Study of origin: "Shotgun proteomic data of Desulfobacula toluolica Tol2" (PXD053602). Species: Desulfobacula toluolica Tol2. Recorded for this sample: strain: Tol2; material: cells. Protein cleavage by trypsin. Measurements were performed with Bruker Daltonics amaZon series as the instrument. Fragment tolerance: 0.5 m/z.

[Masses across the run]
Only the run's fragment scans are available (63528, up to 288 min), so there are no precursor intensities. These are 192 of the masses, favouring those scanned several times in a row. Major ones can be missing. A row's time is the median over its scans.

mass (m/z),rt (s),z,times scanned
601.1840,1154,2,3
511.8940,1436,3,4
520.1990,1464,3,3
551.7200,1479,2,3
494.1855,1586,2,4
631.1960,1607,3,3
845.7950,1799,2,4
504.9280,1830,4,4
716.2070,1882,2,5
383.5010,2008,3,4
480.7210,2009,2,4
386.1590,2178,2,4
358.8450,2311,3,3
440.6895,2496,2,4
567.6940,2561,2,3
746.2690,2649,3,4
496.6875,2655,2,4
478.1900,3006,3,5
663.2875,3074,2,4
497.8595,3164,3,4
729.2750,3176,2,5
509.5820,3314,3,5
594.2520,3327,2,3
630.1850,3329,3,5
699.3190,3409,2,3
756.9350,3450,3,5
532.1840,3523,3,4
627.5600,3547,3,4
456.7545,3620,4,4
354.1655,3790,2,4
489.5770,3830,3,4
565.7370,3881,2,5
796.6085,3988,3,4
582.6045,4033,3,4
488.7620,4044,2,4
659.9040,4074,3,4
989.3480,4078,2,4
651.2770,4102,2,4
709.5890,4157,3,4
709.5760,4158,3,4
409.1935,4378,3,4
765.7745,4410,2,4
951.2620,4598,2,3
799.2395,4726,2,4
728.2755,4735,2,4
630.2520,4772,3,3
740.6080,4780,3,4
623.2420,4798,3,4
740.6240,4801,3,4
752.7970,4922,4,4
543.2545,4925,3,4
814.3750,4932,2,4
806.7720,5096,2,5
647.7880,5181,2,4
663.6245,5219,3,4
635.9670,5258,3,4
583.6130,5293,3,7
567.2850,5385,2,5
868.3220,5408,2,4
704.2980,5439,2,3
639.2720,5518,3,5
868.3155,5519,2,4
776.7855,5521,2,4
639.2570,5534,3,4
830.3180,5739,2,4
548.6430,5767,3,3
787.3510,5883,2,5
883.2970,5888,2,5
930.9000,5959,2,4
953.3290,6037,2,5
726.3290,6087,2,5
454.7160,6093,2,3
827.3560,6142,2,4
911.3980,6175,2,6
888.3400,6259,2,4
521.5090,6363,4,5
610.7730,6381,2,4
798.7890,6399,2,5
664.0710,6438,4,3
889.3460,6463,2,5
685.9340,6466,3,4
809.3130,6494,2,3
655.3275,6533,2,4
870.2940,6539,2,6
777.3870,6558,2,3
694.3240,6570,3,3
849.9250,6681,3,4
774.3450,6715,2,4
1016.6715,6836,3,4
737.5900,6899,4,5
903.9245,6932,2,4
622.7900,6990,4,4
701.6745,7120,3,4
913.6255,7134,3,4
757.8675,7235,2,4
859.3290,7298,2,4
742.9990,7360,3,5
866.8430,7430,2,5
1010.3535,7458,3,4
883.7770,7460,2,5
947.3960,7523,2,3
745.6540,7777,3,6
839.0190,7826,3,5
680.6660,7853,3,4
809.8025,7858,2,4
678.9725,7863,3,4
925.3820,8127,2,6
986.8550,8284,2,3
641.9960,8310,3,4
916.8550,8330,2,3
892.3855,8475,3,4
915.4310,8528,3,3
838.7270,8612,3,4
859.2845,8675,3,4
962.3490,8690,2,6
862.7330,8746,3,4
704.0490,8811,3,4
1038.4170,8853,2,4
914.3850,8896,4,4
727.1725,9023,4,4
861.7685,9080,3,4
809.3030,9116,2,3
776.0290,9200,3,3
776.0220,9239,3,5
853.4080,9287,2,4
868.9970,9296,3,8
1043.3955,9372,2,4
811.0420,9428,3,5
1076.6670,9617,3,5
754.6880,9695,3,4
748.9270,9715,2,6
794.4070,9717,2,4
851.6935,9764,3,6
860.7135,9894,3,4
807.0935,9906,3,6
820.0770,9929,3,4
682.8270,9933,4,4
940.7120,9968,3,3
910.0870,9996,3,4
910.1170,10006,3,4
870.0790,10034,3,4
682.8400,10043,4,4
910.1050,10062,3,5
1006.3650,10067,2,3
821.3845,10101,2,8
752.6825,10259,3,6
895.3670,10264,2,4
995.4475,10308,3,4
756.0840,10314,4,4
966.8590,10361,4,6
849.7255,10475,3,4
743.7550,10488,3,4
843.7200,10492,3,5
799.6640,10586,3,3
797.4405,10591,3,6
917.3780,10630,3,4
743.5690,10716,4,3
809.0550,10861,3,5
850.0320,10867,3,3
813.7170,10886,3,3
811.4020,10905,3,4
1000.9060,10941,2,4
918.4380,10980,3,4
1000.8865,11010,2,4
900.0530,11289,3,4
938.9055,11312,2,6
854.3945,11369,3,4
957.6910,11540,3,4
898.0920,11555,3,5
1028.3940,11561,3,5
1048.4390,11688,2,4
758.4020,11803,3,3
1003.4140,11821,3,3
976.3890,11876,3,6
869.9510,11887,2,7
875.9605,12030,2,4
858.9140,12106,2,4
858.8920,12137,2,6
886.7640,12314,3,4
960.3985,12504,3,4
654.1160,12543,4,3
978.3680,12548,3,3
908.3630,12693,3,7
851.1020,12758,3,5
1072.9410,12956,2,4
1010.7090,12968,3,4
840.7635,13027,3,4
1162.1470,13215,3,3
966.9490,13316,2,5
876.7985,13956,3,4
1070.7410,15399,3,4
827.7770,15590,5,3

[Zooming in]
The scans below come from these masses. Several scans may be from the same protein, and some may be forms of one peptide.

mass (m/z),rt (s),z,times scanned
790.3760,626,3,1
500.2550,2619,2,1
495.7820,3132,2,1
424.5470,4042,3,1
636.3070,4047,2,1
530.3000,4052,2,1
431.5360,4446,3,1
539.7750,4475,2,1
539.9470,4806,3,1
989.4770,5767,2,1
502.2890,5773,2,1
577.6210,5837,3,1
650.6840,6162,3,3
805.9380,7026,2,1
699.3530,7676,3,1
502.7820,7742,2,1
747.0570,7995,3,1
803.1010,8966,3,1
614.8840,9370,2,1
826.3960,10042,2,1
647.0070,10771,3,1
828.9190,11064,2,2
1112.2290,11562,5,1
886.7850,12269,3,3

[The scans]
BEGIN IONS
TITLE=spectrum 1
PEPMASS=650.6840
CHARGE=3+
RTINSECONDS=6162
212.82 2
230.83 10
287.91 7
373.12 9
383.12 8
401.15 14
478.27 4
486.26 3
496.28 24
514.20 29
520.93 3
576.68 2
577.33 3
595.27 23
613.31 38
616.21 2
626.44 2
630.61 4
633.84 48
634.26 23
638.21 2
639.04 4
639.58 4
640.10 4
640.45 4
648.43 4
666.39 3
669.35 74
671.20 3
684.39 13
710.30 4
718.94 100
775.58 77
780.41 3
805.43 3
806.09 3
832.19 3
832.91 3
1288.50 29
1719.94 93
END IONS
Rank 1: TEGLLVAPETSHAIAATIR, probability 0.99
Peak assignments:
y4 2+	230.83
y10 2+	520.93
y12 2+	633.84
y13 2+	669.35
y14 2+	718.94
y15 2+	775.58
y17	1719.94
b3	287.91
b4	401.15
b5	514.20
b6	613.31
b7	684.39
y6-H2O	626.44
b4-H2O	383.12
b5-H2O	496.28
b6-H2O	595.27
b7-H2O	666.39
b13-H2O	1288.50
a4	373.12
a5	486.26

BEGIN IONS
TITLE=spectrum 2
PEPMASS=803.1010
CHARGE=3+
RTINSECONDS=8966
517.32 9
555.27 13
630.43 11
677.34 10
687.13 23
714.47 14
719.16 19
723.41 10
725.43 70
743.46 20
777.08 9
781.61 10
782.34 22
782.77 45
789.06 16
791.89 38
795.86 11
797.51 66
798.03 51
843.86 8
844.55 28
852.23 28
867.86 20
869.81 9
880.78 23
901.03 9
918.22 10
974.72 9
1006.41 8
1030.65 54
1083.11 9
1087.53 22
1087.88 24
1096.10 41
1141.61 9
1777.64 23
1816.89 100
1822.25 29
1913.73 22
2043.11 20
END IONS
Rank 1: YALGSVLNHVMLHQTIIGLEAK, probability 0.99
Peak assignments:
y5	517.32
y6	630.43
y7	743.46
y8	844.55
y10 2+	555.27
y12 2+	677.34
y14 2+	795.86
y15 2+	852.23
y16	1816.89
y19 2+	1030.65
y20 2+	1087.53
b14 2+	782.77
b18 2+	974.72
y20 3+ or y7-H2O	725.43
y15-NH3 2+ or y15-H2O 2+	843.86
b16-H2O 2+ or b16-NH3 2+	880.78
b19-H2O or y19-NH3	2043.11

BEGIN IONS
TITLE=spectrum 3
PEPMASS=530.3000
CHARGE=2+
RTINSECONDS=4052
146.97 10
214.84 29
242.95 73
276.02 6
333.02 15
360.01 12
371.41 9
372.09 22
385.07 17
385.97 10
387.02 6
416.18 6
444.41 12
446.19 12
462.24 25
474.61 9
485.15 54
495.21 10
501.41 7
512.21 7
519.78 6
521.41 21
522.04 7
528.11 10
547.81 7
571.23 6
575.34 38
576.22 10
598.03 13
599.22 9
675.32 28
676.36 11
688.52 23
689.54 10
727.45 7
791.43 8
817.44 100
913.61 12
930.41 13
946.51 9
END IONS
Rank 1: IEEIIESVK, probability 0.99
Peak assignments:
y1	146.97
y3	333.02
y4	462.24
y5	575.34
y6	688.52
y7	817.44
y8	946.51
b2	242.95
b3	372.09
b4	485.15
b5	598.03
b6	727.45
b8	913.61
p-H2O 2+	521.41
p-NH3 2+	522.04
y5 isotope	576.22
y6 isotope	689.54

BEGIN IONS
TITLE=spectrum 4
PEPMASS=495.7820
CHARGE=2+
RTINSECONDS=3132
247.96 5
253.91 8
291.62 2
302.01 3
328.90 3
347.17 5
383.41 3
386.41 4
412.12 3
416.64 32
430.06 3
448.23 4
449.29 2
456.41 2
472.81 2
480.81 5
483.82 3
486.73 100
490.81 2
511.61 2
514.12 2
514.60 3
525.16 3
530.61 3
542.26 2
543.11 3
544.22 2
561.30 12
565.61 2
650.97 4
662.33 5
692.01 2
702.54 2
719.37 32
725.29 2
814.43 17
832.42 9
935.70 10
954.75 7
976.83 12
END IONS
Rank 1: ASIGTITVTK, probability 0.99
Peak assignments:
y2	247.96
y3	347.17
y4	448.23
y5	561.30
y6	662.33
y7	719.37
y8	832.42
y8 2+	416.64
y8-H2O	814.43
b5-H2O	412.12
b6-H2O	525.16
b8-H2O	725.29
p-H2O 2+	486.73

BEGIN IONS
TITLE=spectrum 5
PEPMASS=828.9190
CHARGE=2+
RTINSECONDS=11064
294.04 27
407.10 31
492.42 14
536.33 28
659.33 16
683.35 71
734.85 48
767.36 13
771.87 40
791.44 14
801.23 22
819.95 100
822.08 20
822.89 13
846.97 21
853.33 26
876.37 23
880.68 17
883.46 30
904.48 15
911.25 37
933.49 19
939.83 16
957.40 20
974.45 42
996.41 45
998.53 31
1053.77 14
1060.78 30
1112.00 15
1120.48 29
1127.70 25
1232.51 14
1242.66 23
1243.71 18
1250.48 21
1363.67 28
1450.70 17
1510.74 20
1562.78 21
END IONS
Rank 1: GMLLDEDTVFELFK, probability 0.99
Peak assignments:
y2	294.04
y3	407.10
y4	536.33
y5	683.35
y7	883.46
y8	998.53
y9	1127.70
y10	1242.66
y12 2+	734.85
b6	659.33
b9	974.45
b11	1250.48
b12	1363.67
b13	1510.74
y12-H2O	1450.70
y13-H2O 2+	791.44
b11-H2O	1232.51
p-H2O 2+	819.95
y10 isotope	1243.71

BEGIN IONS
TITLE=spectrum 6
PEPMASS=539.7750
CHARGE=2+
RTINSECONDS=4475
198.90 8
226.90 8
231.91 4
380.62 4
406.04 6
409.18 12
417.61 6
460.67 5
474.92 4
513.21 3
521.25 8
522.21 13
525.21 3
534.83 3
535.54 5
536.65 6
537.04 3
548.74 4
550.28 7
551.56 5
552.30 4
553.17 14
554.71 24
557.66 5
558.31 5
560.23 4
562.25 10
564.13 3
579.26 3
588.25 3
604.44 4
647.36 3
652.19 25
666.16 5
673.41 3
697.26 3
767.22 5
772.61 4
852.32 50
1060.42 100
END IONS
Rank 1: LLSIMDSSGR, probability 0.99
Peak assignments:
y2	231.91
y4	406.04
y5	521.25
y6	652.19
y8	852.32
b5	558.31
b6	673.41
b4-H2O	409.18
a2	198.90

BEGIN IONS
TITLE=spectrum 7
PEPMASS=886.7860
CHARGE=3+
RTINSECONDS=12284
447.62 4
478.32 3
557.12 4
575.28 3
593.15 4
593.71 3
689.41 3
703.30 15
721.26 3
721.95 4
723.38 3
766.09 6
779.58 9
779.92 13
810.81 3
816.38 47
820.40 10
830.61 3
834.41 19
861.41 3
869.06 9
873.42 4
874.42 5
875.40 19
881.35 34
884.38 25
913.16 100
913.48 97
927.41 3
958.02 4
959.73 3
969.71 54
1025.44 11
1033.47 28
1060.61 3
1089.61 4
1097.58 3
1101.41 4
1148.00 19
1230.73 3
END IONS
Rank 1: EAYTQQLGPLPFEIIHITEFLAK, probability 0.90
Peak assignments:
y4	478.32
y13 2+	779.92
y15 2+	884.38
y16 2+	913.16
y17 2+	969.71
y18 2+	1033.47
y19 2+	1097.58
y20 2+	1148.00
y21 3+	820.40
b5	593.15
b6	721.26
b7	834.41
b10	1101.41
y12-H2O 2+	721.95
y15-H2O 2+	875.40
b5-H2O	575.28
b6-H2O	703.30
b7-H2O	816.38
b8-H2O	873.42
b8-NH3	874.42

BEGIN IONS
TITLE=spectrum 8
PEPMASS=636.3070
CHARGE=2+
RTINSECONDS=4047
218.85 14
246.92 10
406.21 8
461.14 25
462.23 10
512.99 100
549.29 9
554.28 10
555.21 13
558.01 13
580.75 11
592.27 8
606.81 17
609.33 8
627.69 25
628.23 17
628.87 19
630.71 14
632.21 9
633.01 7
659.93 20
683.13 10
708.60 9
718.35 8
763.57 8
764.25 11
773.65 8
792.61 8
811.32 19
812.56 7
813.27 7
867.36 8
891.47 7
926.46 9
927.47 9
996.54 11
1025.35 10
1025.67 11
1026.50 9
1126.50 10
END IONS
Rank 1: FVVDKEFMEK, probability 0.99
Peak assignments:
y4	554.28
y5	683.13
y6	811.32
y6 2+	406.21
y7	926.46
y8	1025.67
y8 2+	512.99
b2	246.92
b4	461.14
b6	718.35
b8	996.54
b4 isotope	462.23
y8 isotope	1026.50

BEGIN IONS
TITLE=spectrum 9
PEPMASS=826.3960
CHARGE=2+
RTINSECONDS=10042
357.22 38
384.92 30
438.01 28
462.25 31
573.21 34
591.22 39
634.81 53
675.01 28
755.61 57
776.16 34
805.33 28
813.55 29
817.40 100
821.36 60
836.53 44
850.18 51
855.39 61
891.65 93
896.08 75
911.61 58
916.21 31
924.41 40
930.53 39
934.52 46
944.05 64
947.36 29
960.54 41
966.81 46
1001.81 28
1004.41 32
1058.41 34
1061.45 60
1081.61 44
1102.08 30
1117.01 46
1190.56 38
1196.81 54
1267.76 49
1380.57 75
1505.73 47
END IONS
Rank 1: DGVIADFEITEAMLK, probability 0.99
Peak assignments:
y4	462.25
y5	591.22
y7	805.33
y8	934.52
y9	1081.61
y10	1196.81
y11	1267.76
y12	1380.57
b9	960.54
b10	1061.45
b11	1190.56
b14	1505.73
b5-H2O	438.01
p-H2O 2+	817.40

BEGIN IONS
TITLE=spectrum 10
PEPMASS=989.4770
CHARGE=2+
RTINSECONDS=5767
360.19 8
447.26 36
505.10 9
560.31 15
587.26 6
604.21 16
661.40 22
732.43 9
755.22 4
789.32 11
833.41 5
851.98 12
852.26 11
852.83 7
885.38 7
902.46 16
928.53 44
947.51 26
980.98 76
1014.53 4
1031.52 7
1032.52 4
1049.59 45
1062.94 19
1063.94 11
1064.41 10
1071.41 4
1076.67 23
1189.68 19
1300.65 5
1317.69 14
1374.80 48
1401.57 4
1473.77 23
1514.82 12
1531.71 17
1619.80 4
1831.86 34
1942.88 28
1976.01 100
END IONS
Rank 1: FQNDVGQLENTATLSNVK, probability 0.99
Peak assignments:
y3	360.19
y4	447.26
y5	560.31
y6	661.40
y7	732.43
y8	833.41
y9	947.51
y10	1076.67
y11	1189.68
y12	1317.69
y13	1374.80
y14	1473.77
y16 2+	851.98
b4	505.10
b5	604.21
b7	789.32
b8	902.46
b9	1031.52
b14	1531.71
b17	1831.86
b5-NH3	587.26
b8-NH3	885.38
b9-NH3	1014.53
b13-NH3	1401.57
b14-NH3	1514.82
p-H2O 2+	980.98
b9 isotope	1032.52

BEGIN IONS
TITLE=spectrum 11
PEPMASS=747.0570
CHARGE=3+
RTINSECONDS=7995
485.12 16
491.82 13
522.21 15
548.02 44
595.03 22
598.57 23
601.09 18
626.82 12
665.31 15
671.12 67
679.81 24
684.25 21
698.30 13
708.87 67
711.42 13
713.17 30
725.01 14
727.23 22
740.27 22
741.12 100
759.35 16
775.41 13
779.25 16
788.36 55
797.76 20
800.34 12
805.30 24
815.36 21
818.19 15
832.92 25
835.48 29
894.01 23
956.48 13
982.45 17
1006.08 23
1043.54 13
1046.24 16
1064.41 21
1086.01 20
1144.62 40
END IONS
Rank 1: DLPIHGLVHITGGGIDENIIR, probability 0.90
Peak assignments:
y6	759.35
y10	1043.54
y10 2+	522.21
y11	1144.62
y13 2+	698.30
y16 2+	832.92
y19 2+	1006.08
y19 3+	671.12
y20 3+	708.87
b9	982.45
b9 2+	491.82
b10 2+	548.02
b14 2+	684.25

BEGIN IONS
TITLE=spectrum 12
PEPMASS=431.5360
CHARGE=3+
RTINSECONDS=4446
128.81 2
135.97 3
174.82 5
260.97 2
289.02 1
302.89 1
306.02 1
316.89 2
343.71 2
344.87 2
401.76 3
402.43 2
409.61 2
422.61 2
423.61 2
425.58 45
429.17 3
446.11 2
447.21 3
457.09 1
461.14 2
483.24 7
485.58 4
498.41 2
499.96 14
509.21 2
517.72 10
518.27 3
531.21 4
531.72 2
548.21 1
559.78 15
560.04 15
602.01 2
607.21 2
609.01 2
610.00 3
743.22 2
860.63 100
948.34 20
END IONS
Rank 1: SSGLFDVSHMGR, probability 0.98
Peak assignments:
y4	499.96
y8	948.34
y10 2+ or b11 2+	559.78
p-H2O 3+	425.58

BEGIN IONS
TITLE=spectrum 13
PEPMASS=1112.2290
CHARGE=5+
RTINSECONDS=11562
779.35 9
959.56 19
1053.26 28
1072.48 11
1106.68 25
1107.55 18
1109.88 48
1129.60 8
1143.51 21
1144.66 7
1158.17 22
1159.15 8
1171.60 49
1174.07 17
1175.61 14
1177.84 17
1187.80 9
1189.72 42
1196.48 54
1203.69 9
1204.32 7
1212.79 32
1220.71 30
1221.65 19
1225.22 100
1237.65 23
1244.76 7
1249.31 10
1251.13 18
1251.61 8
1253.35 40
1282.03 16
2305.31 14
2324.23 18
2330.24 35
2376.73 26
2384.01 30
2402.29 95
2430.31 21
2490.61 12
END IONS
Rank 1: no reliable match

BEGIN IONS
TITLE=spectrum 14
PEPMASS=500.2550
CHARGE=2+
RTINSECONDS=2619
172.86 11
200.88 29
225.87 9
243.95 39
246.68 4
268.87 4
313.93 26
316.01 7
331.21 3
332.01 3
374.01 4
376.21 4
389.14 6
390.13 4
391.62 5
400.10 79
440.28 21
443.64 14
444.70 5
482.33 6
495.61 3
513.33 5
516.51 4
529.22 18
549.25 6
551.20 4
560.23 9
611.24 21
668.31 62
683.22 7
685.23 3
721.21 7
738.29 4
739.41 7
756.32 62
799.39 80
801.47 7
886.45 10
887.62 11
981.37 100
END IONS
Rank 1: ISMGGNPVPK, probability 0.99
Peak assignments:
y2	243.95
y4	440.28
y6	611.24
y7	668.31
y8	799.39
y8 2+	400.10
y9	886.45
y9 2+	443.64
b3	332.01
b4	389.14
b6	560.23
b8	756.32
b8-H2O	738.29
b8-NH3	739.41

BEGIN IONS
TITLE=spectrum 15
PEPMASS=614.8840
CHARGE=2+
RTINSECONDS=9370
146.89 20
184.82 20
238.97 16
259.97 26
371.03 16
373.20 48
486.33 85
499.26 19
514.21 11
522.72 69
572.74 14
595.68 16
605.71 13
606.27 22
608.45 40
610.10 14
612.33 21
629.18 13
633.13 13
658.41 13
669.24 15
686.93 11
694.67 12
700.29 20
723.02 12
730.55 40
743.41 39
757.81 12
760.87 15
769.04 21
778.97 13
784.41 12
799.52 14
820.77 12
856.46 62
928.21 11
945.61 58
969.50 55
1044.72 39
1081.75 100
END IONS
Rank 1: LAVSQIMLLLK, probability 0.99
Peak assignments:
y1	146.89
y2	259.97
y3	373.20
y4	486.33
y6	730.55
y8	945.61
y9	1044.72
y9 2+	522.72
b4	371.03
b5	499.26
b6	612.33
b7	743.41
b8	856.46
b9	969.50
p-H2O 2+	605.71

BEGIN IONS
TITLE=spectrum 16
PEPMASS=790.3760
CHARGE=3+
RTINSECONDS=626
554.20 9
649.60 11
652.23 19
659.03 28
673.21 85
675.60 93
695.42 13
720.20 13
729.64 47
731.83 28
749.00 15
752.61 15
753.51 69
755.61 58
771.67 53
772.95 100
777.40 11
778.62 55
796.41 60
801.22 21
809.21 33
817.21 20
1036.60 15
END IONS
Rank 1: no reliable match

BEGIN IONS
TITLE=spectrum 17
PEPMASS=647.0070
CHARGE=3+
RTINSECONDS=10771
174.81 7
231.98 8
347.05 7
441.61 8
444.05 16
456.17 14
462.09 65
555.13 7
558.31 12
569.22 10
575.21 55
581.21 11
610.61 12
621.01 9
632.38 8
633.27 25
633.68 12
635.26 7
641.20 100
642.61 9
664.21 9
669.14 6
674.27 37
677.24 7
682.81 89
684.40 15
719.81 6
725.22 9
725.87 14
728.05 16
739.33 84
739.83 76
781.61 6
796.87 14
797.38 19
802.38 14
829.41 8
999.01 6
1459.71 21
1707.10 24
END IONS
Rank 1: AHQDVFNVLLQVLDDGR, probability 0.99
Peak assignments:
y2	231.98
y3	347.05
y4	462.09
y5	575.21
y6	674.27
y7	802.38
y11 2+	621.01
b8 2+	456.17
b10 2+	569.22
b11 2+	633.27
b12 2+	682.81
b13 2+	739.33
b14 2+	797.38
y4-H2O	444.05
y5-NH3	558.31
y10-H2O 2+	555.13
b13-H2O	1459.71
p-H2O 3+	641.20

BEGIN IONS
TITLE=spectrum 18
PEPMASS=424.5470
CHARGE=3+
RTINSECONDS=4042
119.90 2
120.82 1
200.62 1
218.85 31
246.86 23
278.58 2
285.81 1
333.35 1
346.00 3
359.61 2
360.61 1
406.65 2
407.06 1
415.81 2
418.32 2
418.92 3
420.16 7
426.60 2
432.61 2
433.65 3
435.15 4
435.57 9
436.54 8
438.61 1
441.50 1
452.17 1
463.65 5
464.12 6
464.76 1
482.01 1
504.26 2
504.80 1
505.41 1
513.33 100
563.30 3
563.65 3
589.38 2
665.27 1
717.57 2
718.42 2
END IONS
The same neutral mass as scan 8, at another charge and at about the same time. Shared peaks include scan 8's b2, b6 and y8 2+.
Rank 1: FVVDKEFMEK, probability 0.98
Peak assignments:
y7 2+	463.65
y8 2+	513.33
b2	246.86
b3	346.00
b6	718.42
b6 2+	359.61
a2	218.85

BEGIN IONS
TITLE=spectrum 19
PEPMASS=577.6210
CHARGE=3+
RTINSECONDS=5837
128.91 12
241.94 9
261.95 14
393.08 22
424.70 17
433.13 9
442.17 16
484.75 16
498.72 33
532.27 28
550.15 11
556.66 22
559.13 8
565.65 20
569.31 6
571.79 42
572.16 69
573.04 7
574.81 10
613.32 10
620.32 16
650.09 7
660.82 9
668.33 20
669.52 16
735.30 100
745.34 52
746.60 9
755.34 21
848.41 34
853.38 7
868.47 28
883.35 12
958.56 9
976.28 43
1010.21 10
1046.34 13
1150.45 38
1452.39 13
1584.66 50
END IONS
Rank 1: IKPDDVSQLDNLMDK, probability 0.99
Peak assignments:
y2	261.95
y3	393.08
y5	620.32
y6	735.30
y7	848.41
y7 2+	424.70
y8	976.28
y9 2+	532.27
y13 2+	745.34
b2	241.94
b5	569.31
b6	668.33
b7	755.34
b8	883.35
b8 2+	442.17
b9 2+	498.72
b10 2+	556.66
b11 2+	613.32
b14	1584.66
y9-NH3	1046.34
b6-H2O	650.09
b8-H2O 2+	433.13
b12-H2O 2+	660.82
p-H2O 3+	571.79

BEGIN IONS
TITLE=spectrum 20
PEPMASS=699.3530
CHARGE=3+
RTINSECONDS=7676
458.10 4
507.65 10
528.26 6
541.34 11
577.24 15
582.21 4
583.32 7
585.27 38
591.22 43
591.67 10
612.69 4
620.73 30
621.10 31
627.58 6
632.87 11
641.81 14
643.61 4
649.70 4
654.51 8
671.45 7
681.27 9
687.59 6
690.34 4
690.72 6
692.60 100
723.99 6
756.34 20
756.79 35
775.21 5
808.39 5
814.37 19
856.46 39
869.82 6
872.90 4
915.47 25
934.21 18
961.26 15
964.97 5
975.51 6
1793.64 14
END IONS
Rank 1: APAIKDIFPEVTNDPLAER, probability 0.99
Peak assignments:
y5	585.27
y7	814.37
y8	915.47
y8 2+	458.10
y9 2+	507.65
y11 2+	621.10
y14 2+	808.39
y15 2+	872.90
y17 2+	964.97
y17 3+	643.61
b8	856.46
b11 2+	591.22
b12 2+	641.81
b14 2+	756.79
b18 2+	961.26
b12-H2O 2+	632.87
a7	681.27

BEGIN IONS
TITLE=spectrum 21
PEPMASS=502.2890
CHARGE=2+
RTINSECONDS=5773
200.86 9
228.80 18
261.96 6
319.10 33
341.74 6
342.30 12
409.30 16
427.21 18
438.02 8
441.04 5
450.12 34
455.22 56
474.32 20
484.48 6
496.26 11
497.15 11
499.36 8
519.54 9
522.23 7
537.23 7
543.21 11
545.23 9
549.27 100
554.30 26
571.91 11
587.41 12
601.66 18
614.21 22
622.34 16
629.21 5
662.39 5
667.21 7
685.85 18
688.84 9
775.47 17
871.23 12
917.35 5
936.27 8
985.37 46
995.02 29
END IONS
Rank 1: IDLIVMGSR, probability 0.99
Peak assignments:
y2	261.96
y3	319.10
y4	450.12
y5	549.27
y6	662.39
y7	775.47
b3	342.30
b4	455.22
b5	554.30
b5-NH3	537.23
b6-H2O	667.21
a4	427.21

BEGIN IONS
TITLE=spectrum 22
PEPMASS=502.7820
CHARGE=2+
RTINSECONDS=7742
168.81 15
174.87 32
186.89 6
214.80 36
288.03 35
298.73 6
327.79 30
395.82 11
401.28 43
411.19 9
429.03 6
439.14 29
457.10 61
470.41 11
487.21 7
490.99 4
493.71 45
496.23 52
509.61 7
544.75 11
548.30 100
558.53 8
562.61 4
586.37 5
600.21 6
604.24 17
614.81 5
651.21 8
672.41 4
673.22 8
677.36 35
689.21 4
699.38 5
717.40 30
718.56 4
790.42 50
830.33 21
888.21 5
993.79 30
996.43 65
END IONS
Rank 1: VDLEFILR, probability 0.99
Peak assignments:
y1	174.87
y2	288.03
y3	401.28
y4	548.30
y5	677.36
y6	790.42
y6 2+	395.82
b2	214.80
b4	457.10
b5	604.24
b6	717.40
b7	830.33
b4-H2O	439.14
b5-H2O	586.37
b6-H2O	699.38
a2	186.89
a6	689.21
p-H2O 2+	493.71
b6 isotope	718.56

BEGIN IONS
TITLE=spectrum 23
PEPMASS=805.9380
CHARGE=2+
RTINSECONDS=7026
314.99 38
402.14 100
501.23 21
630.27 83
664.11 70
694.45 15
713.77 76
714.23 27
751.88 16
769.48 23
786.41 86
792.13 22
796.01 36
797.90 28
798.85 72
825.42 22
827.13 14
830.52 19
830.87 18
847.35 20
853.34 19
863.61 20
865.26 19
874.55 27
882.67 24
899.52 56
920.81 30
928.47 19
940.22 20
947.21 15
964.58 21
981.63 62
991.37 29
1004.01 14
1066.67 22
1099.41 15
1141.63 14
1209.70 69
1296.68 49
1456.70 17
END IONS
Rank 1: AIVWNQLGVEVSPAK, probability 0.99
Peak assignments:
y3	314.99
y4	402.14
y5	501.23
y6	630.27
y8	786.41
y9	899.52
y11	1141.63
y12 2+	664.11
y13 2+	713.77
b7	825.42
b9	981.63
b11	1209.70
b12	1296.68
y8-NH3	769.48
b6-H2O	694.45
b9-NH3	964.58
b8 or y9-NH3	882.67

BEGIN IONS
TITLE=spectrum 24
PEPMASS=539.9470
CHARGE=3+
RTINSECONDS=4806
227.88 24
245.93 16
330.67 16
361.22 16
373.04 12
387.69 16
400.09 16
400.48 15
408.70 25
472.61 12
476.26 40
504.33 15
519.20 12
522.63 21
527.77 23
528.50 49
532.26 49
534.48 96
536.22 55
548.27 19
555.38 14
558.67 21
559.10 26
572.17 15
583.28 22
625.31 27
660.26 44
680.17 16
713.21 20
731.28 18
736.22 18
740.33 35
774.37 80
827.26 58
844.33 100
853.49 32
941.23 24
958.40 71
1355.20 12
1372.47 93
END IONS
Rank 1: MKEINDLNLADDVK, probability 0.99
Peak assignments:
y3	361.22
y4	476.26
y6	660.26
y6 2+	330.67
y7	774.37
y7 2+	387.69
y10 2+	559.10
y12 2+	680.17
b6	731.28
b7	844.33
b8	958.40
b9 2+	536.22
b10 2+	572.17
b12	1372.47
b13 2+	736.22
b6-H2O	713.21
b9-NH3 2+ or b9-H2O 2+	527.77

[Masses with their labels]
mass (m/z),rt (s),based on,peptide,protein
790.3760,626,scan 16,not assigned,-
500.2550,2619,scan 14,ISMGGNPVPK,trpB
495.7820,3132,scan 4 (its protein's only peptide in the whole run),ASIGTITVTK,Prepilin-type N-terminal cleavage/methylation domain-containing protein (K0NDK9) (rests on one peptide)
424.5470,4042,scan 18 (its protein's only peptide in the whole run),FVVDKEFMEK,Conserved uncharacterized protein (K0NKZ6) (rests on one peptide)
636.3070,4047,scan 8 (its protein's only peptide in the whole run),FVVDKEFMEK,Conserved uncharacterized protein (K0NKZ6) (rests on one peptide)
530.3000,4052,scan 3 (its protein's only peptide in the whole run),IEEIIESVK,Predicted iron-sulfur cluster assembly protein (NifU like protein) (K0NC91) (rests on one peptide)
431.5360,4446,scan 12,SSGLFDVSHMGR,Fusion protein: glycine cleavage T-protein and glycine hydroxymethyltransferase (K0NPS0)
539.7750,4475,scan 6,LLSIMDSSGR,Fusion protein: glycine cleavage T-protein and glycine hydroxymethyltransferase (K0NPS0)
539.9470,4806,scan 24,MKEINDLNLADDVK,gcvH
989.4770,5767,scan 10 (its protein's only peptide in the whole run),FQNDVGQLENTATLSNVK,rpmC (rests on one peptide)
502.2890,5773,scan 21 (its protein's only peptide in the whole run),IDLIVMGSR,Universal stress protein family protein (K0NBY2) (rests on one peptide)
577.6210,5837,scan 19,IKPDDVSQLDNLMDK,gcvH
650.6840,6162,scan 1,TEGLLVAPETSHAIAATIR,trpB
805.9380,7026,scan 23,AIVWNQLGVEVSPAK,Fusion protein: glycine cleavage T-protein and glycine hydroxymethyltransferase (K0NPS0)
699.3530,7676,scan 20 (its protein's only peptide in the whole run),APAIKDIFPEVTNDPLAER,rnfG (rests on one peptide)
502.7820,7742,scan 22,VDLEFILR,bamF1
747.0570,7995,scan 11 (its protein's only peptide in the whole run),DLPIHGLVHITGGGIDENIIR,purM (rests on one peptide)
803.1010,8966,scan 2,YALGSVLNHVMLHQTIIGLEAK,trpB
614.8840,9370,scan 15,LAVSQIMLLLK,bamF1
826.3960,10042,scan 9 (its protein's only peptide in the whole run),DGVIADFEITEAMLK,mreB (rests on one peptide)
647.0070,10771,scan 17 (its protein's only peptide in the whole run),AHQDVFNVLLQVLDDGR,clpB (rests on one peptide)
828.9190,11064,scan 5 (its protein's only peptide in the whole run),GMLLDEDTVFELFK,Uncharacterized protein (K0N350) (rests on one peptide)
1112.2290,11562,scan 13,not assigned,-
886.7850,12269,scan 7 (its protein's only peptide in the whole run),EAYTQQLGPLPFEIIHITEFLAK,Putative oxidoreductase (K0NE92) (rests on one peptide)

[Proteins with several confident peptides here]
- Scans 1, 2 and 14: 3 peptides of Tryptophan synthase beta chain (trpB, K0NCF8). These scans cover residues 225-246, 376-394 and 447-456 of its 457 residues.
- Scans 6, 12 and 23: 3 peptides of Fusion protein: glycine cleavage T-protein and glycine hydroxymethyltransferase (TOL2_C39830, K0NPS0). These scans cover residues 46-57, 406-420 and 473-482 of its 894 residues.
- Scans 15 and 22: 2 peptides of BamF1:coenzyme F420 non-reducing hydrogenase, delta subunit (bamF1, K0N370). These scans cover residues 6-13 and 157-167 of its 213 residues.
- Scans 19 and 24: 2 peptides of Glycine cleavage system H protein (gcvH, K0NGC4). These scans cover residues 1-14 and 109-123 of its 132 residues.